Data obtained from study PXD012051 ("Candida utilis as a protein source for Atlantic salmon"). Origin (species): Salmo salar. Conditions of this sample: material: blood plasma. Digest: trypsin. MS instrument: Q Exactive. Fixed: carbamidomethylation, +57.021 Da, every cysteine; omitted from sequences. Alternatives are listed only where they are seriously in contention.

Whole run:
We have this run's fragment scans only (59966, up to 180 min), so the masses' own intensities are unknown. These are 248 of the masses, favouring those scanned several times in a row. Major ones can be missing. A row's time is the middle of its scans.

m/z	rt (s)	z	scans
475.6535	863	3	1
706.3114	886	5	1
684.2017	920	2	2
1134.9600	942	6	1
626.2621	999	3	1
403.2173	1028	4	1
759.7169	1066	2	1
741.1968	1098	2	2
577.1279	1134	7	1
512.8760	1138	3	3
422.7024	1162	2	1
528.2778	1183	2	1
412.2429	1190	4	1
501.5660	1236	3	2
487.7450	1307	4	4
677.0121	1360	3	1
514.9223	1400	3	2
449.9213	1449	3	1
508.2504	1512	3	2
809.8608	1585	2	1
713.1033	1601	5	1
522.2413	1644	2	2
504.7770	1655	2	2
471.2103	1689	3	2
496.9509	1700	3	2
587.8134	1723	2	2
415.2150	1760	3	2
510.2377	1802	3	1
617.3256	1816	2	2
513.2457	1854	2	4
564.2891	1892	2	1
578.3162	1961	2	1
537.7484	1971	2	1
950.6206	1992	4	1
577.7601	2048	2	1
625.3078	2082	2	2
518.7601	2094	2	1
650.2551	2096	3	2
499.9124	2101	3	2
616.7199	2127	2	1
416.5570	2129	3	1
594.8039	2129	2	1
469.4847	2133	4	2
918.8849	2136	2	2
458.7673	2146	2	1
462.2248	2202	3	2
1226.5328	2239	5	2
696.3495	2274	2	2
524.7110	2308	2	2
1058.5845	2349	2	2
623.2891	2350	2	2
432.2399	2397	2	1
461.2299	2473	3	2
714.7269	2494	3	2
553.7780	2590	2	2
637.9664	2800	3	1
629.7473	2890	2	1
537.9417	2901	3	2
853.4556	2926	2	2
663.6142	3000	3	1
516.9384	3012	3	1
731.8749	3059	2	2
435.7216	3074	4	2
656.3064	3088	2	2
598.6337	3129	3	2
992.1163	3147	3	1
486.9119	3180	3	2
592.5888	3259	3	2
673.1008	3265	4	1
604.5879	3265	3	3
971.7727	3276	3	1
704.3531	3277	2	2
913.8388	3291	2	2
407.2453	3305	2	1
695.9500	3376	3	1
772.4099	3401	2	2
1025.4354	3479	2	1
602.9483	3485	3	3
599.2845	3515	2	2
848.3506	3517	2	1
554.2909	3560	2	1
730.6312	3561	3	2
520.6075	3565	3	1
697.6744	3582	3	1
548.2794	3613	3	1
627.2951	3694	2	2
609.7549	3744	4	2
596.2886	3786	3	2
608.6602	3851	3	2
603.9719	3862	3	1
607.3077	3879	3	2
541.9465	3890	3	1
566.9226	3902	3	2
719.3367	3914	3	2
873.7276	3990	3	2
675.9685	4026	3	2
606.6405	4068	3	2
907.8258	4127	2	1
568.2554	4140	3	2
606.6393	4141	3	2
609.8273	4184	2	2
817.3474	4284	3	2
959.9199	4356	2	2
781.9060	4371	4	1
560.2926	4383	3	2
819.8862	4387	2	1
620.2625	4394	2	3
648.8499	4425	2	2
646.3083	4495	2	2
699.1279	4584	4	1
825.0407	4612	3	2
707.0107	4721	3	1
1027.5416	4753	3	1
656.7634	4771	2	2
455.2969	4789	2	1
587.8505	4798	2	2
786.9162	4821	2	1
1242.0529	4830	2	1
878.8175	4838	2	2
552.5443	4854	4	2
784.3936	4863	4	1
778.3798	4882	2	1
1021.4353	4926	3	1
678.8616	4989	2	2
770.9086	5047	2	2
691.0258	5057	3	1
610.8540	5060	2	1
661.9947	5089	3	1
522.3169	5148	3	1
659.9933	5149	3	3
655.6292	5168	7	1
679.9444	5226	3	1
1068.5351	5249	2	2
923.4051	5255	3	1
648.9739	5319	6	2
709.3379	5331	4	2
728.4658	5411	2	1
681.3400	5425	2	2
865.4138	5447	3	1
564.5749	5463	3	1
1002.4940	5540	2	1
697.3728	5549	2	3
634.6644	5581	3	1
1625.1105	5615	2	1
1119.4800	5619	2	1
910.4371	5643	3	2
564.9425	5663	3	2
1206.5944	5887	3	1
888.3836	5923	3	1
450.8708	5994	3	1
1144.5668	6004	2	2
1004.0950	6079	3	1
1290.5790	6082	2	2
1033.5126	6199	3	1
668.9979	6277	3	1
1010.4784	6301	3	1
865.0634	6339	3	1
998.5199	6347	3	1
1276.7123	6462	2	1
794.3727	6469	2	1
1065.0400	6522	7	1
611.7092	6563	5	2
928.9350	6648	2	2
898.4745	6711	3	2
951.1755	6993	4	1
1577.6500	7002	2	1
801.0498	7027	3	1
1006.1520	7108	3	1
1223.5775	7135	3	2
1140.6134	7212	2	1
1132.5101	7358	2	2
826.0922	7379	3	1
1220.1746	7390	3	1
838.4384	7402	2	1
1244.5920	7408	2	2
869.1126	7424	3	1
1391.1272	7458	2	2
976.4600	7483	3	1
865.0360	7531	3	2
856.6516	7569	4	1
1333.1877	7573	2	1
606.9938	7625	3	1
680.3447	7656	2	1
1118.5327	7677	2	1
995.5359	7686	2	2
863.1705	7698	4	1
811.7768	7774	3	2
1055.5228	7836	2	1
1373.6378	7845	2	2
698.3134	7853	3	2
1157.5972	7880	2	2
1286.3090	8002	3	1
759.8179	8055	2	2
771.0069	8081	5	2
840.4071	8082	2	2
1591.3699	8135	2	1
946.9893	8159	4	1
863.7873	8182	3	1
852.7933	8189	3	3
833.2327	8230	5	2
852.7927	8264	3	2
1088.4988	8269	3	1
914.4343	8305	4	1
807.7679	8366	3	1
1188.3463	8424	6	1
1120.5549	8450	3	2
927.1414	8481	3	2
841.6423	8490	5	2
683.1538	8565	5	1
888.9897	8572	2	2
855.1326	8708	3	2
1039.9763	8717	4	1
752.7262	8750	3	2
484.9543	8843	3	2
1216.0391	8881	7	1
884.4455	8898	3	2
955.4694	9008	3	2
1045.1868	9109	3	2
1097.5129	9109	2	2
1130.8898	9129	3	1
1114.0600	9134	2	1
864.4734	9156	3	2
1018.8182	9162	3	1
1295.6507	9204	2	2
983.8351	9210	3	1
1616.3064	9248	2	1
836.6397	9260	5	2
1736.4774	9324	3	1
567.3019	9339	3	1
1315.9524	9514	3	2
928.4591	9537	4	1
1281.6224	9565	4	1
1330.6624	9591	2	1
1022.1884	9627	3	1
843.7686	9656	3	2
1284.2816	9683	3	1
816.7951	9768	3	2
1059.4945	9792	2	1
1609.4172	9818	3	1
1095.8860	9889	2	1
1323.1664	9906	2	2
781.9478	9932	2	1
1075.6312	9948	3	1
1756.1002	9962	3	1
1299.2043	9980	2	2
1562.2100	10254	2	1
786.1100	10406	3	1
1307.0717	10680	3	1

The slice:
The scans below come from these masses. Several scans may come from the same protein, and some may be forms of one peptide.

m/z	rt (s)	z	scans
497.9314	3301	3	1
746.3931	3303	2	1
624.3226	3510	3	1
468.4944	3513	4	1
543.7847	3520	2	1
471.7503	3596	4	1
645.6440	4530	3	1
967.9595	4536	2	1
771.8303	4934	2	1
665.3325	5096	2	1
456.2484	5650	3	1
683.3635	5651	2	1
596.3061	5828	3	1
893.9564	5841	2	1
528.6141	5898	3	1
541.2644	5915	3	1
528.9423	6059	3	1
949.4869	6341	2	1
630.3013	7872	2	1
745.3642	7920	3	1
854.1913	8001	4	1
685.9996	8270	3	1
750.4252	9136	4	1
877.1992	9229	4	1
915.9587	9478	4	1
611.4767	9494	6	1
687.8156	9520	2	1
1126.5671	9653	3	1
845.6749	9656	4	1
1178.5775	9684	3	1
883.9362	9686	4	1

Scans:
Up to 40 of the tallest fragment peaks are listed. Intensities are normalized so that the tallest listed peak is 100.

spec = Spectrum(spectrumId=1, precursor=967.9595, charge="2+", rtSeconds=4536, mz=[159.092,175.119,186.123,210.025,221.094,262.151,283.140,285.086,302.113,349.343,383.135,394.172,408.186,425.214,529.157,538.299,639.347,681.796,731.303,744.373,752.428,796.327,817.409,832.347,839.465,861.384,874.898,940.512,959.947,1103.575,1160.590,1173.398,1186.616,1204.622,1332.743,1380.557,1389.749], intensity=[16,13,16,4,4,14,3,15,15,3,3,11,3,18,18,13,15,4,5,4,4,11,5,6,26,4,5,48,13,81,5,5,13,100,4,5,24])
Peak assignments:
* 175.119 = y_1 +R
* 262.151 = y_2 +S
* 425.214 = y_3 +Y
* 538.299 = y_4 +L
* 639.347 = y_5 +T
* 752.428 = y_6 +L
* 839.465 = y_7 +S
* 940.512 = y_8 +T
* 1103.575 = y_9 +Y
* 1204.622 = y_10 +T
* 1389.749 = y_12 +GK
* 817.409 = y_14^2 +ED
* 302.113 = b_2 +WD
* 731.303 = b_6
* 832.347 = b_7 +T
* 408.186 = y_3-17
* 1186.616 = y_10-18
* 744.373 = y_13-17^2
* 186.123 = internal GK
* 159.092 = immonium W
Best hit: WDEDGKTYTSLTLYSR
Chance of being right: 0.99
From: Uncharacterized protein LOC106573538 (LOC106573538, A0A1S3MLN9)

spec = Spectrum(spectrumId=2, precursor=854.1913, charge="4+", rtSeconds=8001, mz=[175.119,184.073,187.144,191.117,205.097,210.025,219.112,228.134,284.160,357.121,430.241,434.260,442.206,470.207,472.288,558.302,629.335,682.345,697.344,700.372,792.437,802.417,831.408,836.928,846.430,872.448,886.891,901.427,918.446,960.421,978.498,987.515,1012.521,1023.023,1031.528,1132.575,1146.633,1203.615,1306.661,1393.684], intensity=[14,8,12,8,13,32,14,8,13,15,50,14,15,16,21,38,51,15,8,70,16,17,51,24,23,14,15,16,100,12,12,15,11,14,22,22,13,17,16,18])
Peak assignments:
* 175.119 = y_1 +R
* 430.241 = y_4 +GPT
* 558.302 = y_5 +Q
* 629.335 = y_6 +A
* 700.372 = y_7 +A
* 831.408 = y_8 +M
* 918.446 = y_9 +S
* 1031.528 = y_10 +L
* 1132.575 = y_11 +T
* 1203.615 = y_12 +A
* 1012.521 = b_9
* 1306.661 = b_11 +FF
* 1393.684 = b_12 +S
* 697.344 = b_12^2
* 802.417 = b_14^2 +PL
* 901.427 = y_9-17
* 836.928 = b_15-18^2
* 987.515 = b_18-18^2
* 1023.023 = b_19-18^2
* 191.117 = internal AF-28
* 219.112 = internal AF
* 228.134 = internal NI
Best hit: IAGYHDKNIFFSPLSISTAFATLSMAAQGPTR picked at isotope +1
Chance of being right: 0.90
From: Protein Z-dependent protease inhibitor (serpina10b, A0A1S3SPJ9)

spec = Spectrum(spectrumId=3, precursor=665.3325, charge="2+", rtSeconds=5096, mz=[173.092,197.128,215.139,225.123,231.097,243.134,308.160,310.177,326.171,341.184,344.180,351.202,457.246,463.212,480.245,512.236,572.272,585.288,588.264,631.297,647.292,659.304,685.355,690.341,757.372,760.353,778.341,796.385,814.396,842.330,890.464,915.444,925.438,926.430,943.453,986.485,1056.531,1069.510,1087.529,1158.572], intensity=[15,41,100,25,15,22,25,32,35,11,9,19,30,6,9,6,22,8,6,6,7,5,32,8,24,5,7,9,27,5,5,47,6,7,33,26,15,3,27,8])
Peak assignments:
* 310.177 = y_2 +YK
* 457.246 = y_3 +F
* 572.272 = y_4 +D
* 685.355 = y_5 +L
* 814.396 = y_6 +E
* 915.444 = y_7 +T
* 986.485 = y_8 +A
* 1087.529 = y_9 +T
* 243.134 = b_2 +EL
* 344.180 = b_3 +T
* 796.385 = y_6-18
* 1069.510 = y_9-18
* 225.123 = b_2-18
* 326.171 = b_3-18
* 215.139 = a_2
* 173.092 = internal TA
* 231.097 = internal TE
Best hit: ELTATELDFYK
Chance of being right: 0.99
From: Uncharacterized protein LOC106573538 (LOC106573538, A0A1S3MLN9)

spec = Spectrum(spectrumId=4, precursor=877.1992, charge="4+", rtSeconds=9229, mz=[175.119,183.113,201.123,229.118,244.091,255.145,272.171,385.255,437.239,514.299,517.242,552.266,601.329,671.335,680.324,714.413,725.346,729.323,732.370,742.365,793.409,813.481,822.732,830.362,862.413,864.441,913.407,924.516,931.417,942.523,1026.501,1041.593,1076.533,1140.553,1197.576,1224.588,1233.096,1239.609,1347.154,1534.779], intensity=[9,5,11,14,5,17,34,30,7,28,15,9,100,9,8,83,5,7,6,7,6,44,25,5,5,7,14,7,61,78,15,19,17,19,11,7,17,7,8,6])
Peak assignments:
* 175.119 = y_1 +R
* 272.171 = y_2 +P
* 385.255 = y_3 +I
* 514.299 = y_4 +E
* 601.329 = y_5 +S
* 714.413 = y_6 +I
* 813.481 = y_7 +V
* 942.523 = y_8 +E
* 1041.593 = y_9 +V
* 517.242 = b_4
* 729.323 = b_6 +PD
* 830.362 = b_7 +T
* 931.417 = b_8 +T
* 862.413 = b_15^2
* 1026.501 = b_18^2 +AKE
* 1140.553 = b_20^2 +VE
* 1197.576 = b_21^2 +N
* 1233.096 = b_22^2 +A
* 1347.154 = b_24^2 +VE
* 255.145 = y_2-17
* 924.516 = y_8-18
* 913.407 = b_8-18
* 1224.588 = b_22-17^2
* 183.113 = internal IS-18
* 201.123 = internal IS
* 229.118 = internal DL
* 244.091 = internal DQ
* 437.239 = internal PPIE
* 552.266 = internal PPIED
* 680.324 = internal PPIEDQ
Best hit: KDLCPDTTPPIEDQIAKEVENAVEVISEIPR
Chance of being right: 0.99
From: Uncharacterized protein LOC106573538 (LOC106573538, A0A1S3MLN9)

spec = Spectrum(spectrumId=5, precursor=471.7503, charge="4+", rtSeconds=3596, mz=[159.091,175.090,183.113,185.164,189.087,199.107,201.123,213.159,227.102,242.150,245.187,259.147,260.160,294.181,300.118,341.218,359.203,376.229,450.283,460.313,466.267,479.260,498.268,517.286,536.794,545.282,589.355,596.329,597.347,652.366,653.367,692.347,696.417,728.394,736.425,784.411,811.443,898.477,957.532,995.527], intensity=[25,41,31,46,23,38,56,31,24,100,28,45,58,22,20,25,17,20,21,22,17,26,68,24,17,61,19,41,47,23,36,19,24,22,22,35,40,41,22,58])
Peak assignments:
* 450.283 = y_3 +FKR
* 597.347 = y_4 +F
* 696.417 = y_5 +V
* 811.443 = y_6 +D
* 898.477 = y_7 +S
* 995.527 = y_8 +P
* 498.268 = y_8^2
* 213.159 = b_2 +VL
* 185.164 = a_2
* 300.118 = internal PSD
Best hit: VLTRMASEPSDVFFKR picked at isotope +1
Chance of being right: 0.90
From: Collagen alpha-3(VI) chain isoform X1 (LOC106586061, A0ABM3DYG7)

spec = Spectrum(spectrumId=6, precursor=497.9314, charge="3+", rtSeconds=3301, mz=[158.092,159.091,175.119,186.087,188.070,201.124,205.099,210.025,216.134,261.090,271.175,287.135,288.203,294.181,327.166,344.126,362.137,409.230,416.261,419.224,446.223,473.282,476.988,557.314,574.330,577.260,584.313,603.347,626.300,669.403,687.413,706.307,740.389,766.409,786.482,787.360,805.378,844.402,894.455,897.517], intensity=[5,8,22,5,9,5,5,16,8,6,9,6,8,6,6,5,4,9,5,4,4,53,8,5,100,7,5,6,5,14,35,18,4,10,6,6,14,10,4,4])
Peak assignments:
* 175.119 = y_1 +R
* 288.203 = y_2 +I
* 416.261 = y_3 +Q
* 473.282 = y_4 +G
* 574.330 = y_5 +T
* 687.413 = y_6 +L
* 786.482 = y_7 +V
* 216.134 = b_2 +SK
* 446.223 = b_4 +ET
* 577.260 = b_5 +M
* 706.307 = b_6 +E
* 805.378 = b_7 +V
* 158.092 = y_1-17
* 271.175 = y_2-17
* 669.403 = y_6-18
* 897.517 = y_8-18
* 327.166 = b_3-18
* 787.360 = b_7-18
* 186.087 = internal GQ
* 261.090 = internal ME
* 287.135 = internal TGQ
* 344.126 = internal ETM-18
* 362.137 = internal ETM
Best hit: SKETMEVLTGQIR
Chance of being right: 0.99
From: Sex hormone-binding globulin (shbg, A0A1S3N6W1)

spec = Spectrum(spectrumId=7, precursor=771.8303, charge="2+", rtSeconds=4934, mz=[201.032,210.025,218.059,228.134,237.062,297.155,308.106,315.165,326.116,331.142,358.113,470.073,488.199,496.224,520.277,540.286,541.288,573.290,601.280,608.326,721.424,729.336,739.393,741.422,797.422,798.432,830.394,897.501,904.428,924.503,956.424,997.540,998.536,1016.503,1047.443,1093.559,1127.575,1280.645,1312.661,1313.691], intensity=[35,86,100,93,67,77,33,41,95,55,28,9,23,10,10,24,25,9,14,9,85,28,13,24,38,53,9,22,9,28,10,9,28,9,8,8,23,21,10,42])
Peak assignments:
* 326.116 = y_2 +CF
* 496.224 = y_4 +LG
* 488.199 = b_4
* 601.280 = b_5 +L
* 729.336 = b_6 +Q
* 830.394 = b_7 +T
* 1047.443 = b_9 +GC
* 308.106 = y_2-18
* 573.290 = a_5
Best hit: DKEDLQTGCLGCF
Chance of being right: 0.90
From: Retinoic acid receptor responder protein 2 (LOC123741599, A0ABM3EH65)
Another precursor seems to contribute: VQSVETVGSLYVMK, 2+, precursor 770.41. Ions: b_2 228.134, b_3 315.165, y_4 540.286, y_7 797.422, y_9 997.540

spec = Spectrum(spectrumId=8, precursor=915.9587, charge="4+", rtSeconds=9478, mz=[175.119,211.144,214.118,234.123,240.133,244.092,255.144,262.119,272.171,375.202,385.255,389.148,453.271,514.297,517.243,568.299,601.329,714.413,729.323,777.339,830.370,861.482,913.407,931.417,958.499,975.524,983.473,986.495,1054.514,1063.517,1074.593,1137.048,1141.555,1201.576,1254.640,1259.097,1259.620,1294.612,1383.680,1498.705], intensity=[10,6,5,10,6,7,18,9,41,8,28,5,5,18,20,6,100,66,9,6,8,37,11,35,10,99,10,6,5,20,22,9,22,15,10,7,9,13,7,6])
Peak assignments:
* 175.119 = y_1 +R
* 272.171 = y_2 +P
* 385.255 = y_3 +I
* 514.297 = y_4 +E
* 601.329 = y_5 +S
* 714.413 = y_6 +I
* 861.482 = y_7 +F
* 975.524 = y_8 +N
* 1074.593 = y_9 +V
* 517.243 = b_4
* 729.323 = b_6 +PD
* 830.370 = b_7 +T
* 931.417 = b_8 +T
* 1141.555 = b_10 +PL
* 1254.640 = b_11 +L
* 1383.680 = b_12 +E
* 1498.705 = b_13 +D
* 1063.517 = b_18^2
* 1137.048 = b_19^2 +F
* 1201.576 = b_20^2 +E
* 255.144 = y_2-17
* 958.499 = y_8-17
* 913.407 = b_8-18
* 1054.514 = b_18-18^2
* 211.144 = internal PL
* 214.118 = internal VN
* 234.123 = internal NF-28
* 244.092 = internal DQ
* 262.119 = internal NF
* 375.202 = internal NFI
* 389.148 = internal DLC
* 453.271 = internal PLLE
* 568.299 = internal PLLED
Best hit: KDLCPDTTPLLEDQIEKEFENAVNFISEIPR
Chance of being right: 0.99
From: a variant or close relative of Uncharacterized protein LOC106573538 (LOC106573538, A0A1S3MLN9)

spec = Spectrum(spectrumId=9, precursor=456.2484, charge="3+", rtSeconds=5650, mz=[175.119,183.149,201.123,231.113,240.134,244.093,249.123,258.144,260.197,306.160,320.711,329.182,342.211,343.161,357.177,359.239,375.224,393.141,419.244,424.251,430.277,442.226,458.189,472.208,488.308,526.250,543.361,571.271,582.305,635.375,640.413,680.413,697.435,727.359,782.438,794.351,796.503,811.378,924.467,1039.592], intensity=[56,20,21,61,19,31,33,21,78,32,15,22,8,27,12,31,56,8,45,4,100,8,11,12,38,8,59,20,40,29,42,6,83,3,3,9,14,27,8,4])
Peak assignments:
* 175.119 = y_1 +R
* 306.160 = y_2 +M
* 419.244 = y_3 +I
* 582.305 = y_4 +Y
* 811.378 = y_6 +ND
* 924.467 = y_7 +I
* 258.144 = b_3 +ASV
* 329.182 = b_4 +A
* 794.351 = y_6-17
* 240.134 = b_3-18
* 424.251 = b_5-18
* 343.161 = internal IND
* 393.141 = internal NDY
Best hit: ASVALINDYIMR picked at isotope +1
Chance of being right: 0.99
From: Protein Z-dependent protease inhibitor (serpina10b, A0A1S3SPJ9)

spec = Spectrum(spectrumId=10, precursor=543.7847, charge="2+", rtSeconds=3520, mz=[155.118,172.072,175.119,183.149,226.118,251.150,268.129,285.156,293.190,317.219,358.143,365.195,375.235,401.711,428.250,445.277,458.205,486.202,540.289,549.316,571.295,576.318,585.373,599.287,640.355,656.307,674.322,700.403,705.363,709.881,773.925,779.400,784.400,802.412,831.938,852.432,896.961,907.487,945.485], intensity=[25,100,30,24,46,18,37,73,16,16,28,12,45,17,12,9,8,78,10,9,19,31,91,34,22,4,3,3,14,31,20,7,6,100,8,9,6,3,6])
Peak assignments:
* 317.219 = y_3 +IGK
* 445.277 = y_4 +Q
* 576.318 = y_5 +M
* 705.363 = y_6 +E
* 802.412 = y_7 +P
* 401.711 = y_7^2
* 172.072 = b_2 +NG
* 285.156 = b_3 +I
* 428.250 = y_4-17
* 784.400 = y_7-18
* 268.129 = b_3-17
* 358.143 = internal PEM
* 486.202 = internal PEMQ
* 599.287 = internal PEMQI
* 656.307 = internal PEMQIG
Best hit: NGIPEMQIGK
Chance of being right: 0.99
From: Sex hormone-binding globulin (shbg, A0A1S3N6W1)

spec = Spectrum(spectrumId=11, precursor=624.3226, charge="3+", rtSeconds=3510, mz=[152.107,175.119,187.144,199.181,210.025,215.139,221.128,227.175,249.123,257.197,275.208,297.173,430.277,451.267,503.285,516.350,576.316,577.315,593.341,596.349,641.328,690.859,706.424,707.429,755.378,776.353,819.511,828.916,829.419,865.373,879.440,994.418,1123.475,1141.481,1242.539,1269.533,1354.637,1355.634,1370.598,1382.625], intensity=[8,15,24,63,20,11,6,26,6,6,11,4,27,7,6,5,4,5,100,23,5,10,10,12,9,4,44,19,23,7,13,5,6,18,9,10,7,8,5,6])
Peak assignments:
* 275.208 = y_2 +KK
* 516.350 = y_4 +QI
* 641.328 = y_10^2
* 690.859 = y_11^2 +V
* 755.378 = y_12^2 +E
* 828.916 = y_13^2 +F
* 879.440 = y_14^2 +T
* 215.139 = b_2 +LT
* 257.197 = y_2-18
* 187.144 = a_2
* 829.419 = y_13^2 M+1
Best hit: LTFEVERDYSDQIKK
Chance of being right: 0.99
From: Protein Z-dependent protease inhibitor (serpina10b, A0A1S3SPJ9)

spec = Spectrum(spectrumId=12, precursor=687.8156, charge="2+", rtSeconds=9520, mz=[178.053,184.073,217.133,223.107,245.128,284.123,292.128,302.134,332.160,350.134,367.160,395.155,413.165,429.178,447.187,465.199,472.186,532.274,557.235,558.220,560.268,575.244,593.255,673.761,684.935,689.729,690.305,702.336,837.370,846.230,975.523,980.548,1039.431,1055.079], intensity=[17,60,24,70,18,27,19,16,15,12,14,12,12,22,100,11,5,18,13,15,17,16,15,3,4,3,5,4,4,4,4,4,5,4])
Peak assignments:
* 223.107 = y_2 +FG
* 302.134 = b_3 +N[Deamidated]SV
* 465.199 = b_4 +Y
* 593.255 = b_5 +Q
* 690.305 = b_6 +P
* 837.370 = b_7 +F
* 1039.431 = b_9 +SD
* 284.123 = b_3-18
* 447.187 = b_4-18
* 575.244 = b_5-18
* 217.133 = internal PF-28
* 245.128 = internal PF
* 292.128 = internal YQ
* 332.160 = internal PFS
* 350.134 = internal FSD
* 560.268 = internal PFSDI
Best hit: N[Deamidated]SVYQPFSDIFG
Chance of being right: 0.98
From: Uncharacterized protein LOC106573538 (LOC106573538, A0A1S3MLN9)

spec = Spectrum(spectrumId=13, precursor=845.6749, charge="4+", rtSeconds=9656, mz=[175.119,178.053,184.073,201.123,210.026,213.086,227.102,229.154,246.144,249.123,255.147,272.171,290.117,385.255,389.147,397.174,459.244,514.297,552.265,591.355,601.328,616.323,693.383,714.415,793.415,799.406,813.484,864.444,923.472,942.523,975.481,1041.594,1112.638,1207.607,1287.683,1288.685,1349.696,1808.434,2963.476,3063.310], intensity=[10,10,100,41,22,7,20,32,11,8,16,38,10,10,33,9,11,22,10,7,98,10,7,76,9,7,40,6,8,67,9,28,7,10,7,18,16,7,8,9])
Peak assignments:
* 175.119 = y_1 +R
* 272.171 = y_2 +P
* 385.255 = y_3 +I
* 514.297 = y_4 +E
* 601.328 = y_5 +S
* 714.415 = y_6 +I
* 813.484 = y_7 +V
* 942.523 = y_8 +E
* 1041.594 = y_9 +V
* 1112.638 = y_10 +A
* 1288.685 = y_23^2
* 389.147 = b_3 +DLC
* 255.147 = y_2-17
* 201.123 = a_2
* 213.086 = internal PD
* 552.265 = internal PPIED
Best hit: DLCPDTTPPIEDQIAKEVEN[Deamidated]AVEVISEIPR picked at isotope +1
Chance of being right: 0.40
Also possible: DLCPDTTPPIEDQIAKEVENAVEVISEIPR picked at isotope +2 - 0.35; DLCPDTTPPIEDQ[Deamidated]IAKEVENAVEVISEIPR picked at isotope +1 - 0.10
Deamidation and a 13C precursor both add about 1 Da.
From: Uncharacterized protein LOC106573538 (LOC106573538, A0A1S3MLN9)

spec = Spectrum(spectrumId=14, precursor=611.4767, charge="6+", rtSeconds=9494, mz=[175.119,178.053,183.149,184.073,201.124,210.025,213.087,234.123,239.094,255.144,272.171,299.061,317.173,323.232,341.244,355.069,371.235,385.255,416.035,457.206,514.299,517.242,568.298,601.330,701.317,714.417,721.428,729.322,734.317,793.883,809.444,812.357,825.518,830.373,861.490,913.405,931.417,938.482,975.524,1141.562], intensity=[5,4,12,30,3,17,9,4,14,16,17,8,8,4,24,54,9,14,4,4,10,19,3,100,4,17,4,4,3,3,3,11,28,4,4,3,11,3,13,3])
Peak assignments:
* 175.119 = y_1 +R
* 272.171 = y_2 +P
* 385.255 = y_3 +I
* 514.299 = y_4 +E
* 601.330 = y_5 +S
* 714.417 = y_6 +I
* 861.490 = y_7 +F
* 975.524 = y_8 +N
* 517.242 = b_4
* 729.322 = b_6 +PD
* 830.373 = b_7 +T
* 931.417 = b_8 +T
* 1141.562 = b_10 +PL
* 255.144 = y_2-17
* 812.357 = b_7-18
* 913.405 = b_8-18
* 457.206 = b_8-18^2
* 201.124 = internal IS
* 213.087 = internal PD
* 568.298 = internal PLLED
Best hit: KDLCPDTTPLLEDQIEKEFENAVNFISEIPR picked at isotope +3
Chance of being right: 0.85
From: a variant or close relative of Uncharacterized protein LOC106573538 (LOC106573538, A0A1S3MLN9)

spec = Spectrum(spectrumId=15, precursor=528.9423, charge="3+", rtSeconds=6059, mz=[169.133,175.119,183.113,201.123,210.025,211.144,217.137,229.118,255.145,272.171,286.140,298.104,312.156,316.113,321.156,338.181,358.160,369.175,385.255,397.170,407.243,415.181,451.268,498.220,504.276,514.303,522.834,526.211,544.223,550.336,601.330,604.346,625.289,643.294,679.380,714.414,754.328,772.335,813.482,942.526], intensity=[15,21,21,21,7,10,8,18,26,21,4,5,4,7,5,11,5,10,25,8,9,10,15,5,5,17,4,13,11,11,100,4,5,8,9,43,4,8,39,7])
Against scan 4, the neutral mass is about 1920.96 Da lighter. Recurring here: that scan's y_1, y_2, y_3, y_4, y_5, y_6, y_7 and y_8.
Peak assignments:
* 175.119 = y_1 +R
* 272.171 = y_2 +P
* 385.255 = y_3 +I
* 514.303 = y_4 +E
* 601.330 = y_5 +S
* 714.414 = y_6 +I
* 813.482 = y_7 +V
* 407.243 = y_7^2
* 942.526 = y_8 +E
* 229.118 = b_2 +EV
* 358.160 = b_3 +E
* 544.223 = b_5 +N[Deamidated]A
* 643.294 = b_6 +V
* 772.335 = b_7 +E
* 255.145 = y_2-17
* 526.211 = b_5-18
* 625.289 = b_6-18
* 754.328 = b_7-18
* 201.123 = a_2
* 211.144 = internal IP
* 286.140 = internal N[Deamidated]AV
* 298.104 = internal EN[Deamidated]A-18
* 316.113 = internal EN[Deamidated]A
* 415.181 = internal VEN[Deamidated]A
Best hit: EVEN[Deamidated]AVEVISEIPR
Chance of being right: 0.95
From: Uncharacterized protein LOC106573538 (LOC106573538, A0A1S3MLN9)

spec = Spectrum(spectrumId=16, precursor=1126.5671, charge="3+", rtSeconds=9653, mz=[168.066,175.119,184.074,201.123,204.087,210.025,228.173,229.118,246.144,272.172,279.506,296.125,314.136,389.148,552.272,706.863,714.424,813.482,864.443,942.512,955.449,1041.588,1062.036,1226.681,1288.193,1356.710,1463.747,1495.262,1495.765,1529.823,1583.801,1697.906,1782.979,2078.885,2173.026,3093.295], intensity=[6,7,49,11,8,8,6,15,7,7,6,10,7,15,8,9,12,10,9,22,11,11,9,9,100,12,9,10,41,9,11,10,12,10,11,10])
Compared with scan 4, this peptide measures about 128.09 Da lighter. The peaks in common include scan 4's y_1, y_2, y_6, y_7, y_8 and y_9. Moved by the same mass: scan 4's b_4 to 389.148 (b_3 here).
Peak assignments:
* 175.119 = y_1 +R
* 272.172 = y_2 +P
* 714.424 = y_6
* 813.482 = y_7 +V
* 942.512 = y_8 +E
* 1041.588 = y_9 +V
* 1226.681 = y_11 +NA
* 1583.801 = y_14 +EVE
* 1782.979 = y_16 +AK
* 1288.193 = y_23^2
* 1495.262 = y_27^2
* 229.118 = b_2 +DL
* 389.148 = b_3 +C
* 201.123 = a_2
* 296.125 = internal PDT-18
* 314.136 = internal PDT
Best hit: DLCPDTTPPIEDQIAKEVENAVEVISEIPR
Chance of being right: 0.90
From: Uncharacterized protein LOC106573538 (LOC106573538, A0A1S3MLN9)

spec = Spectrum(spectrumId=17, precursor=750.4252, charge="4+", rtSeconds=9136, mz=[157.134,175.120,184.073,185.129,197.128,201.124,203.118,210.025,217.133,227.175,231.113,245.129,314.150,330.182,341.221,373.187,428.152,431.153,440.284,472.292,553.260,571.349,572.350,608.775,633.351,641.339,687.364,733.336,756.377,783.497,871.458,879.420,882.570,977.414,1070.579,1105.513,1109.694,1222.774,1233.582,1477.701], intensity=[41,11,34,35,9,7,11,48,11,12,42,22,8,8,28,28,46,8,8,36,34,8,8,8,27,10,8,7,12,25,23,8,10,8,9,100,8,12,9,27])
Peak assignments:
* 633.351 = y_5
* 879.420 = y_7 +MD
* 1105.513 = y_9 +PE
* 553.260 = y_9^2
* 1233.582 = y_10 +Q
* 1477.701 = y_12 +PF
* 687.364 = y_17^3
* 185.129 = b_2 +LA
* 882.570 = b_17^2
* 608.775 = y_10-17^2
* 157.134 = a_2
* 341.221 = internal LGGI
* 373.187 = internal PFQ
Best hit: LALGGILVSLDKLLLPFQPEMDGCIRK picked at isotope +2
Chance of being right: 0.90
From: Sex hormone-binding globulin (shbg, A0A1S3N6W1)

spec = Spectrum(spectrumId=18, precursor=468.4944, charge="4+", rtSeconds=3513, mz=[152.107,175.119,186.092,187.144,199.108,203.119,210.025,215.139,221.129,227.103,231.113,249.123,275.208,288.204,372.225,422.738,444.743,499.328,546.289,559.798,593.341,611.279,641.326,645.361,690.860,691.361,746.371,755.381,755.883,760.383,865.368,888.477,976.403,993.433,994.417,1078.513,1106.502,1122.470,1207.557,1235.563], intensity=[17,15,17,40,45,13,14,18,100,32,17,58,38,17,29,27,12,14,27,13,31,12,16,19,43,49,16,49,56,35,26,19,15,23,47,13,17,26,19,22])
Same neutral mass as scan 11, at another charge and at about the same time. The peaks in common include that scan's b_2, y_2, y_10^2, y_11^2 and y_12^2.
Peak assignments:
* 275.208 = y_2 +KK
* 641.326 = y_10^2
* 690.860 = y_11^2 +V
* 755.381 = y_12^2 +E
* 215.139 = b_2 +LT
* 499.328 = y_4-17
* 746.371 = y_12-18^2
* 187.144 = a_2
* 691.361 = y_11^2 M+1
* 755.883 = y_12^2 M+1
Best hit: LTFEVERDYSDQIKK
Chance of being right: 0.90
From: Protein Z-dependent protease inhibitor (serpina10b, A0A1S3SPJ9)

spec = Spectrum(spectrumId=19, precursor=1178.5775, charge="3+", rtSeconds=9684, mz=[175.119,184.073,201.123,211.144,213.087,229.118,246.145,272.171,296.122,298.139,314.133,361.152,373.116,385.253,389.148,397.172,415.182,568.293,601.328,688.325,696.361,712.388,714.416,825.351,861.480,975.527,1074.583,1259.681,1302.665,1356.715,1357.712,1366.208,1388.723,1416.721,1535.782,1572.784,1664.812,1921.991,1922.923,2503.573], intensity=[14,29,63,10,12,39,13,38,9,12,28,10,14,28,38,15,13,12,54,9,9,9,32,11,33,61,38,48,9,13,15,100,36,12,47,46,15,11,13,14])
Peak assignments:
* 175.119 = y_1 +R
* 272.171 = y_2 +P
* 385.253 = y_3 +I
* 601.328 = y_5 +SE
* 714.416 = y_6 +I
* 861.480 = y_7 +F
* 975.527 = y_8 +N
* 1074.583 = y_9 +V
* 1259.681 = y_11 +NA
* 1388.723 = y_12 +E
* 1535.782 = y_13 +F
* 1664.812 = y_14 +E
* 1921.991 = y_16 +EK
* 1572.784 = y_27^2
* 229.118 = b_2 +DL
* 389.148 = b_3 +C
* 1356.715 = y_23-18^2
* 201.123 = a_2
* 361.152 = a_3
* 211.144 = internal PL
* 213.087 = internal PD
* 296.122 = internal PDT-18
* 314.133 = internal PDT
* 373.116 = internal CPD
* 415.182 = internal PDTT
* 568.293 = internal PLLED
Best hit: DLCPDTTPLLEDQIEKEFENAVNFISEIPR picked at isotope +1
Chance of being right: 0.85
Also possible: DLCPDTTPLLEDQ[Deamidated]IEKEFENAVNFISEIPR - 0.10
Deamidation and a 13C precursor both add about 1 Da.
From: a variant or close relative of Uncharacterized protein LOC106573538 (LOC106573538, A0A1S3MLN9)

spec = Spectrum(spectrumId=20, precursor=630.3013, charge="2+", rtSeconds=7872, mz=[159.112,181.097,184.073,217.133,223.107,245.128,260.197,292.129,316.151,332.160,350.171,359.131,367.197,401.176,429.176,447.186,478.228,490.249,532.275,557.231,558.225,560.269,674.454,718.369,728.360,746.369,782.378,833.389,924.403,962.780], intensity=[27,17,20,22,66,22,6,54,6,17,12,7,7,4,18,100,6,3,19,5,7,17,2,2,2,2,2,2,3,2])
Against scan 12, the neutral mass is about 115.03 Da lighter. Recurring here: scan 12's y_2. Moved by the same mass: scan 12's b_4 to 350.171 (b_3 here), b_5 to 478.228 (b_4 here), b_9 to 924.403 (b_8 here).
Peak assignments:
* 223.107 = y_2 +FG
* 782.378 = y_7
* 350.171 = b_3 +SVY
* 478.228 = b_4 +Q
* 924.403 = b_8
* 332.160 = b_3-18
* 159.112 = a_2
* 316.151 = internal SDI
* 447.186 = internal PFSD
* 560.269 = internal PFSDI
Best hit: SVYQPFSDIFG
Chance of being right: 0.80
From: Uncharacterized protein LOC106573538 (LOC106573538, A0A1S3MLN9), if the peptide is right

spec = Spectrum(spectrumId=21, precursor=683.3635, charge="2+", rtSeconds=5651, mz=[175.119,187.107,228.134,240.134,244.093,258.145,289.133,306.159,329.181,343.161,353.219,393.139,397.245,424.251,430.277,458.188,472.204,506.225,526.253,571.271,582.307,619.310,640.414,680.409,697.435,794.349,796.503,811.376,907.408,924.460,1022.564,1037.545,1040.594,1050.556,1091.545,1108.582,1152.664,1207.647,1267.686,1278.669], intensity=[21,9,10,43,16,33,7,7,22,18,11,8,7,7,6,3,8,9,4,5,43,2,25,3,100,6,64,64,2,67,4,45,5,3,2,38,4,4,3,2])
Peak assignments:
* 175.119 = y_1 +R
* 306.159 = y_2 +M
* 582.307 = y_4 +YI
* 811.376 = y_6 +ND
* 924.460 = y_7 +I
* 1037.545 = y_8 +L
* 1108.582 = y_9 +A
* 1207.647 = y_10 +V
* 258.145 = b_3 +ASV
* 329.181 = b_4 +A
* 289.133 = y_2-17
* 794.349 = y_6-17
* 1091.545 = y_9-17
* 240.134 = b_3-18
* 424.251 = b_5-18
* 187.107 = internal SV
* 228.134 = internal IN
* 343.161 = internal IND
* 393.139 = internal NDY
* 506.225 = internal INDY
Best hit: ASVALINDYIMR
Chance of being right: 0.99
From: Protein Z-dependent protease inhibitor (serpina10b, A0A1S3SPJ9)
Another precursor seems to contribute: VDINEVGPLALAR, 2+, precursor 683.89. Ions: y_4 430.277, b_5 571.271, y_6 640.414, y_7 697.435, y_8 796.503

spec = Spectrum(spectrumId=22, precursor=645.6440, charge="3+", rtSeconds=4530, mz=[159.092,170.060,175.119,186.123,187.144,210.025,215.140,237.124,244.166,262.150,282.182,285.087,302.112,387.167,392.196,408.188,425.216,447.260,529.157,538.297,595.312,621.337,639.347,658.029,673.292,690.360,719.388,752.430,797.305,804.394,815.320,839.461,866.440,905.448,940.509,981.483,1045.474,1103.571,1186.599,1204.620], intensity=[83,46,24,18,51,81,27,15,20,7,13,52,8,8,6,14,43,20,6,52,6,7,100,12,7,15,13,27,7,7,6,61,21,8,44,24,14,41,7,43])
The same neutral mass as scan 1, at another charge and at about the same time. Recurring here: that scan's y_3, y_4, y_5, y_6, y_7, y_8, y_9 and y_10.
Peak assignments:
* 175.119 = y_1 +R
* 262.150 = y_2 +S
* 425.216 = y_3 +Y
* 538.297 = y_4 +L
* 639.347 = y_5 +T
* 752.430 = y_6 +L
* 839.461 = y_7 +S
* 940.509 = y_8 +T
* 1103.571 = y_9 +Y
* 1204.620 = y_10 +T
* 302.112 = b_2 +WD
* 408.188 = y_3-17
* 621.337 = y_5-18
* 1186.599 = y_10-18
* 815.320 = b_7-17
* 186.123 = internal GK
* 187.144 = internal LT-28
* 215.140 = internal LT
* 159.092 = immonium W
Best hit: WDEDGKTYTSLTLYSR
Chance of being right: 0.99
From: Uncharacterized protein LOC106573538 (LOC106573538, A0A1S3MLN9)

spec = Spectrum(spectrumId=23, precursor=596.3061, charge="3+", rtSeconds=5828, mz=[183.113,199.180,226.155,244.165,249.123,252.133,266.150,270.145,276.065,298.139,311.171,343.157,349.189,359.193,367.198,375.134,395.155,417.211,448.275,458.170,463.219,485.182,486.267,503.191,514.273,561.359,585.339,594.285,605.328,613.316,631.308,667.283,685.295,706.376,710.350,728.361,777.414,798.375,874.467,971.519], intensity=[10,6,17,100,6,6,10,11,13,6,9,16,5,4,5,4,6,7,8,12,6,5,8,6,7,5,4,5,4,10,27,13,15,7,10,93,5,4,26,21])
Peak assignments:
* 244.165 = y_2 +PK
* 359.193 = y_3 +D
* 605.328 = y_5 +FV
* 706.376 = y_6 +T
* 777.414 = y_7 +A
* 874.467 = y_8 +P
* 971.519 = y_9 +P
* 486.267 = y_9^2
* 343.157 = b_3 +QVD
* 503.191 = b_4 +C
* 226.155 = y_2-18
* 485.182 = b_4-18
* 685.295 = b_6-18
* 798.375 = b_7-18
* 249.123 = internal TF
* 252.133 = internal PAT-18
* 266.150 = internal PPA
* 270.145 = internal PAT
* 276.065 = internal DC
* 367.198 = internal PPAT
* 375.134 = internal VDC
* 417.211 = internal PATF
* 463.219 = internal TFVD
* 631.308 = internal PATFVD
Best hit: QVDCLSLPPATFVDPK
Chance of being right: 0.99
From: Uncharacterized protein LOC106573538 (LOC106573538, A0A1S3MLN9)

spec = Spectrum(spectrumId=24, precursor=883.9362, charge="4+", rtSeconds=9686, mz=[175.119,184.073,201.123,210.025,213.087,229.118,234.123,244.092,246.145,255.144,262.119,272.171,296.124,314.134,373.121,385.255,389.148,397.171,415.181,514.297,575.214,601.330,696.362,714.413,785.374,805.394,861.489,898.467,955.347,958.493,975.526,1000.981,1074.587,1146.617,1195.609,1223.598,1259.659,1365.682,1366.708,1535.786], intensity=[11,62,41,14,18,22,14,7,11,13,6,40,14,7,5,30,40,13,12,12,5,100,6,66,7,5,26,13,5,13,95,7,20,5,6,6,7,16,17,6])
Against scan 8, the neutral mass is about 128.09 Da lighter. Shared peaks include scan 8's y_2, y_3, y_4, y_5, y_6, y_7, y_8 and y_9. Moved by the same mass: that scan's b_4 to 389.148 (b_3 here).
Peak assignments:
* 175.119 = y_1 +R
* 272.171 = y_2 +P
* 385.255 = y_3 +I
* 514.297 = y_4 +E
* 601.330 = y_5 +S
* 714.413 = y_6 +I
* 861.489 = y_7 +F
* 975.526 = y_8 +N
* 1074.587 = y_9 +V
* 1259.659 = y_11 +NA
* 1535.786 = y_13 +FE
* 229.118 = b_2 +DL
* 389.148 = b_3 +C
* 255.144 = y_2-17
* 958.493 = y_8-17
* 201.123 = a_2
* 213.087 = internal PD
* 234.123 = internal NF-28
* 244.092 = internal DQ
* 262.119 = internal NF
* 296.124 = internal PDT-18
* 314.134 = internal PDT
* 415.181 = internal PDTT
Best hit: DLCPDTTPLLEDQIEKEFENAVNFISEIPR
Chance of being right: 0.90
From: a variant or close relative of Uncharacterized protein LOC106573538 (LOC106573538, A0A1S3MLN9)

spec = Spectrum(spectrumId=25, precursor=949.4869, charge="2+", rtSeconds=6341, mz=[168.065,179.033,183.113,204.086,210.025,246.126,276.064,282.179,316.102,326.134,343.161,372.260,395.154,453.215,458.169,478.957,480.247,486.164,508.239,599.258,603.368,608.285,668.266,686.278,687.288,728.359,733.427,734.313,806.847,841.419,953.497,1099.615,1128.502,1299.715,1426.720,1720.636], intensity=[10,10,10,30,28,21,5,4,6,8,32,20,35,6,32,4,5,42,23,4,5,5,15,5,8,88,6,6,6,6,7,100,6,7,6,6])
Peak assignments:
* 372.260 = y_3 +PKK
* 733.427 = y_6 +FVD
* 1099.615 = y_10
* 1299.715 = y_12 +SL
* 326.134 = b_3 +[Gln->pyro-Glu]-QVD
* 486.164 = b_4 +C
* 599.258 = b_5 +L
* 686.278 = b_6 +S
* 668.266 = b_6-18
* 183.113 = a_2
* 458.169 = a_4
Best hit: [Gln->pyro-Glu]-QVDCLSLPPATFVDPKK
Chance of being right: 0.90
From: Uncharacterized protein LOC106573538 (LOC106573538, A0A1S3MLN9)

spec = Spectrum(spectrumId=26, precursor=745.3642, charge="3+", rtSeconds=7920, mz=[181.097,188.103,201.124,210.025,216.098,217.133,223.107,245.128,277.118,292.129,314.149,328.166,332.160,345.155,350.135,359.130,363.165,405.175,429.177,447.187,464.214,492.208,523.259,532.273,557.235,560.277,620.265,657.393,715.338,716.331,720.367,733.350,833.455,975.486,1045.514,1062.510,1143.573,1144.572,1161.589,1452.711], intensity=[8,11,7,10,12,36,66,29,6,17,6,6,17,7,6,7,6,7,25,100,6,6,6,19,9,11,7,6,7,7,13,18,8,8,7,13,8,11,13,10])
Against scan 12, this peptide measures about 859.45 Da heavier. Shared peaks include that scan's y_2. Shifted by that mass: scan 12's b_3 to 1161.589 (b_10 here), b_5 to 1452.711 (b_12 here).
Peak assignments:
* 223.107 = y_2 +FG
* 216.098 = b_2 +NT
* 363.165 = b_3 +F
* 492.208 = b_4 +E
* 620.265 = b_5 +Q
* 733.350 = b_6 +L
* 975.486 = b_8 +KN
* 1062.510 = b_9 +S
* 1161.589 = b_10 +V
* 1452.711 = b_12 +YQ
* 345.155 = b_3-18
* 715.338 = b_6-18
* 716.331 = b_6-17
* 1143.573 = b_10-18
* 1144.572 = b_10-17
* 188.103 = a_2
* 464.214 = a_4
* 314.149 = internal PFS-18
* 332.160 = internal PFS
* 350.135 = internal FSD
* 405.175 = internal FEQ
* 447.187 = internal PFSD
Best hit: NTFEQLKNSVYQPFSDIFG
Chance of being right: 0.99
From: Uncharacterized protein LOC106573538 (LOC106573538, A0A1S3MLN9)

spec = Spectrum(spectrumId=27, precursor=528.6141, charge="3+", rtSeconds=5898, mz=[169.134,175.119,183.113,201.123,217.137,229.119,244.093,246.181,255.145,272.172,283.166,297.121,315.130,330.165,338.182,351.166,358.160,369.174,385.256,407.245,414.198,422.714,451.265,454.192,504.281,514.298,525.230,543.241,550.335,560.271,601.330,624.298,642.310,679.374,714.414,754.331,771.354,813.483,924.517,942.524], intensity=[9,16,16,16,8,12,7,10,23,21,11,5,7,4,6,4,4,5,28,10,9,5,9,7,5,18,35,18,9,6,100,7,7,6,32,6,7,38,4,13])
Against scan 15, this peptide measures about 0.98 Da lighter. Shared peaks include scan 15's y_2, y_3, y_4, y_5, y_6, y_7, y_7^2 and y_8. Moved by the same mass: that scan's b_5 to 543.241, b_6 to 642.310, b_7 to 771.354.
Peak assignments:
* 175.119 = y_1 +R
* 272.172 = y_2 +P
* 385.256 = y_3 +I
* 514.298 = y_4 +E
* 601.330 = y_5 +S
* 714.414 = y_6 +I
* 813.483 = y_7 +V
* 407.245 = y_7^2
* 942.524 = y_8 +E
* 229.119 = b_2 +EV
* 358.160 = b_3 +E
* 543.241 = b_5 +NA
* 642.310 = b_6 +V
* 771.354 = b_7 +E
* 255.145 = y_2-17
* 924.517 = y_8-18
* 454.192 = b_4-18
* 525.230 = b_5-18
* 624.298 = b_6-18
* 754.331 = b_7-17
* 201.123 = a_2
* 330.165 = a_3
* 244.093 = internal EN
* 297.121 = internal ENA-18
* 315.130 = internal ENA
* 414.198 = internal VENA
Best hit: EVENAVEVISEIPR
Chance of being right: 0.99
From: Uncharacterized protein LOC106573538 (LOC106573538, A0A1S3MLN9)

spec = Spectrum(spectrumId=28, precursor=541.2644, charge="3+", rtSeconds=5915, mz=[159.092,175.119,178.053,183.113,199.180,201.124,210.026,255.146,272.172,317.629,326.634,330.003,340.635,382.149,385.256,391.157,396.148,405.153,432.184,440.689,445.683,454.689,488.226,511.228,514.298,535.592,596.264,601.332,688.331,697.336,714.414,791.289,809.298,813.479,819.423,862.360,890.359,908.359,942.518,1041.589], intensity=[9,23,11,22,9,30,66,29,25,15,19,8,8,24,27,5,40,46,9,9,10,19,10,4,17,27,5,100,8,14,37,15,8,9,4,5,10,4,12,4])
Compared with scan 27, this peptide measures about 37.95 Da heavier. Shared peaks include that scan's y_1, y_2, y_3, y_4, y_5, y_6, y_7 and y_8. Moved by the same mass: scan 27's b_7 to 809.298.
Peak assignments:
* 175.119 = y_1 +R
* 272.172 = y_2 +P
* 385.256 = y_3 +I
* 514.298 = y_4 +E
* 601.332 = y_5 +S
* 714.414 = y_6 +I
* 813.479 = y_7 +V
* 942.518 = y_8 +E
* 1041.589 = y_9 +V
* 697.336 = y_12^2 +E[Cation:Ca]NA
* 809.298 = b_7
* 908.359 = b_8 +V
* 255.146 = y_2-17
* 688.331 = y_12-18^2
* 791.289 = b_7-18
* 890.359 = b_8-18
* 201.124 = a_2
* 535.592 = precursor-17^3
Best hit: EVENAVEVISEIPR plus a calcium ion in place of two protons (+37.947 Da), site not determined
Chance of being right: 0.90
From: Uncharacterized protein LOC106573538 (LOC106573538, A0A1S3MLN9)

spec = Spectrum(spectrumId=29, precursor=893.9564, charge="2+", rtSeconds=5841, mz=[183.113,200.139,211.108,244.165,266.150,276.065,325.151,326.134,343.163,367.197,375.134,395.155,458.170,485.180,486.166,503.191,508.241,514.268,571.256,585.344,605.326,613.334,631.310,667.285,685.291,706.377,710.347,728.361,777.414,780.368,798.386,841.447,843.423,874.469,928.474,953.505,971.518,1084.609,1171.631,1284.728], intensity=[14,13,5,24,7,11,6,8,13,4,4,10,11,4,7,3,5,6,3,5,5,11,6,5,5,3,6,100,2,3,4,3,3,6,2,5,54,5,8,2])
Same neutral mass as scan 23, in a different charge state and at about the same time. Shared peaks include scan 23's b_3, b_4, y_2, y_5, y_6, y_7, y_8 and y_9.
Peak assignments:
* 244.165 = y_2 +PK
* 605.326 = y_5 +FVD
* 706.377 = y_6 +T
* 777.414 = y_7 +A
* 874.469 = y_8 +P
* 971.518 = y_9 +P
* 1084.609 = y_10 +L
* 1171.631 = y_11 +S
* 1284.728 = y_12 +L
* 343.163 = b_3 +QVD
* 503.191 = b_4 +C
* 953.505 = y_9-18
* 211.108 = b_2-17
* 325.151 = b_3-18
* 326.134 = b_3-17
* 485.180 = b_4-18
* 486.166 = b_4-17
* 685.291 = b_6-18
* 798.386 = b_7-18
* 200.139 = a_2
* 266.150 = internal PPA
* 276.065 = internal DC
* 367.197 = internal PPAT
* 375.134 = internal VDC
* 514.268 = internal PPATF
* 613.334 = internal PPATFV
* 631.310 = internal PATFVD
Best hit: QVDCLSLPPATFVDPK
Chance of being right: 0.99
From: Uncharacterized protein LOC106573538 (LOC106573538, A0A1S3MLN9)

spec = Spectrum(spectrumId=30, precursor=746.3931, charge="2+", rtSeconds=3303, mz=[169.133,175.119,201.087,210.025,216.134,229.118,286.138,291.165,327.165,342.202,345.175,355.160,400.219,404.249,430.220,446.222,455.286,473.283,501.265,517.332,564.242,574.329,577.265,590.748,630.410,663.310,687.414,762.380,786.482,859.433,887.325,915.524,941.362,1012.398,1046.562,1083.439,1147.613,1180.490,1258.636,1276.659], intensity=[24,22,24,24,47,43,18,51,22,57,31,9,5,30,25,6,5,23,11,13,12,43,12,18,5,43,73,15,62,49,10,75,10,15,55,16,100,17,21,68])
The same neutral mass as scan 6, in a different charge state and at about the same time. Recurring here: scan 6's b_2, b_4, b_5, y_1, y_4, y_5, y_6 and y_7.
Peak assignments:
* 175.119 = y_1 +R
* 473.283 = y_4 +GQI
* 574.329 = y_5 +T
* 687.414 = y_6 +L
* 786.482 = y_7 +V
* 915.524 = y_8 +E
* 1046.562 = y_9 +M
* 1147.613 = y_10 +T
* 1276.659 = y_11 +E
* 216.134 = b_2 +SK
* 345.175 = b_3 +E
* 446.222 = b_4 +T
* 577.265 = b_5 +M
* 1258.636 = y_11-18
* 327.165 = b_3-18
* 229.118 = internal EV
* 342.202 = internal EVL
* 400.219 = internal LTGQ
Best hit: SKETMEVLTGQIR
Chance of being right: 0.99
From: Sex hormone-binding globulin (shbg, A0A1S3N6W1)

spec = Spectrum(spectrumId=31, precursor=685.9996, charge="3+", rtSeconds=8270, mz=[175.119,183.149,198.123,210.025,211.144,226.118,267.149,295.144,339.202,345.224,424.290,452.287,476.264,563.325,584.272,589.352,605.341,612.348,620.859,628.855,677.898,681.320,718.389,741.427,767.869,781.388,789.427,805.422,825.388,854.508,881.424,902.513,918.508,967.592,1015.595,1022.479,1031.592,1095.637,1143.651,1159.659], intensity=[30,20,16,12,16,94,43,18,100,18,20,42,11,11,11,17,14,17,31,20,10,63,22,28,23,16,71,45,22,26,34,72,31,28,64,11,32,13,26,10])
Peak assignments:
* 175.119 = y_1 +R
* 584.272 = y_4 +MMF
* 681.320 = y_5 +P
* 881.424 = y_14^2
* 295.144 = b_2 +FF
* 267.149 = a_2
Best hit: FFIDNYNIVQVPMMFR + a sodium ion in place of a proton (+21.982 Da) (site open)
Chance of being right: 0.40
From: Protein Z-dependent protease inhibitor (serpina10b, A0A1S3SPJ9), if the peptide is right

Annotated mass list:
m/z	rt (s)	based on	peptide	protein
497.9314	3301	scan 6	SKETMEVLTGQIR	shbg
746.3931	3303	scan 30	SKETMEVLTGQIR	shbg
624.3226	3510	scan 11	LTFEVERDYSDQIKK	serpina10b
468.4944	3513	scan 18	LTFEVERDYSDQIKK	serpina10b
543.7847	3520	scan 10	NGIPEMQIGK	shbg
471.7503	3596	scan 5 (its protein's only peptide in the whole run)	VLTRMASEPSDVFFKR picked at isotope +1	Collagen alpha-3(VI) chain isoform X1 (A0ABM3DYG7) (rests on one peptide)
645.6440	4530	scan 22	WDEDGKTYTSLTLYSR	Uncharacterized protein LOC106573538 (A0A1S3MLN9)
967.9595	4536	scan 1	WDEDGKTYTSLTLYSR	Uncharacterized protein LOC106573538 (A0A1S3MLN9)
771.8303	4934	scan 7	DKEDLQTGCLGCF	Retinoic acid receptor responder protein 2 (A0ABM3EH65)
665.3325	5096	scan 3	ELTATELDFYK	Uncharacterized protein LOC106573538 (A0A1S3MLN9)
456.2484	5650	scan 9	ASVALINDYIMR picked at isotope +1	serpina10b
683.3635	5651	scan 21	ASVALINDYIMR	serpina10b
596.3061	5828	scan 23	QVDCLSLPPATFVDPK	Uncharacterized protein LOC106573538 (A0A1S3MLN9)
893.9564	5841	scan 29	QVDCLSLPPATFVDPK	Uncharacterized protein LOC106573538 (A0A1S3MLN9)
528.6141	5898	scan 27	EVENAVEVISEIPR	Uncharacterized protein LOC106573538 (A0A1S3MLN9)
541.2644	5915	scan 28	EVENAVEVISEIPR with a calcium ion in place of two protons (+37.947 Da); the site is not settled	Uncharacterized protein LOC106573538 (A0A1S3MLN9)
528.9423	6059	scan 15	EVEN[Deamidated]AVEVISEIPR	Uncharacterized protein LOC106573538 (A0A1S3MLN9)
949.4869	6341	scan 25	[Gln->pyro-Glu]-QVDCLSLPPATFVDPKK	Uncharacterized protein LOC106573538 (A0A1S3MLN9)
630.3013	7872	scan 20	SVYQPFSDIFG (uncertain)	Uncharacterized protein LOC106573538 (A0A1S3MLN9), if the peptide is right
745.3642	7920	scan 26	NTFEQLKNSVYQPFSDIFG	Uncharacterized protein LOC106573538 (A0A1S3MLN9)
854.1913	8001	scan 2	IAGYHDKNIFFSPLSISTAFATLSMAAQGPTR picked at isotope +1	serpina10b
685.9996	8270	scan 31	FFIDNYNIVQVPMMFR plus a sodium ion in place of a proton (+21.982 Da), site not determined (only a guess)	serpina10b, if the peptide is right
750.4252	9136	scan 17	LALGGILVSLDKLLLPFQPEMDGCIRK picked at isotope +2	shbg
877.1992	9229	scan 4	KDLCPDTTPPIEDQIAKEVENAVEVISEIPR	Uncharacterized protein LOC106573538 (A0A1S3MLN9)
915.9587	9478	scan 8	KDLCPDTTPLLEDQIEKEFENAVNFISEIPR	a variant or close relative of Uncharacterized protein LOC106573538 (A0A1S3MLN9)
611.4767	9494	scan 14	KDLCPDTTPLLEDQIEKEFENAVNFISEIPR picked at isotope +3	a variant or close relative of Uncharacterized protein LOC106573538 (A0A1S3MLN9)
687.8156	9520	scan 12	N[Deamidated]SVYQPFSDIFG	Uncharacterized protein LOC106573538 (A0A1S3MLN9)
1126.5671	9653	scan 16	DLCPDTTPPIEDQIAKEVENAVEVISEIPR	Uncharacterized protein LOC106573538 (A0A1S3MLN9)
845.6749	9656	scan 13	DLCPDTTPPIEDQIAKEVEN[Deamidated]AVEVISEIPR picked at isotope +1 (uncertain)	Uncharacterized protein LOC106573538 (A0A1S3MLN9)
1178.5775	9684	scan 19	DLCPDTTPLLEDQIEKEFENAVNFISEIPR picked at isotope +1	a variant or close relative of Uncharacterized protein LOC106573538 (A0A1S3MLN9)
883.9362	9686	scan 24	DLCPDTTPLLEDQIEKEFENAVNFISEIPR	a variant or close relative of Uncharacterized protein LOC106573538 (A0A1S3MLN9)

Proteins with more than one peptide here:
- Scans 1, 3, 4, 8, 12, 13, 14, 15, 16, 19, 22, 23, 24, 25, 26, 27, 28 and 29: 11 peptides of Uncharacterized protein LOC106573538 (LOC106573538, A0A1S3MLN9) or of its close relatives. Scan 20 may belong here too.
- Scans 2, 9, 11, 18 and 21: 3 peptides of Protein Z-dependent protease inhibitor (serpina10b, A0A1S3SPJ9). These scans cover residues 47-78, 128-142 and 158-169 of its 402 residues. Scan 31 may belong here too.
- Scans 6, 10, 17 and 30: 3 peptides of Sex hormone-binding globulin (shbg, A0A1S3N6W1). These scans cover residues 101-110 and 156-195 of its 397 residues.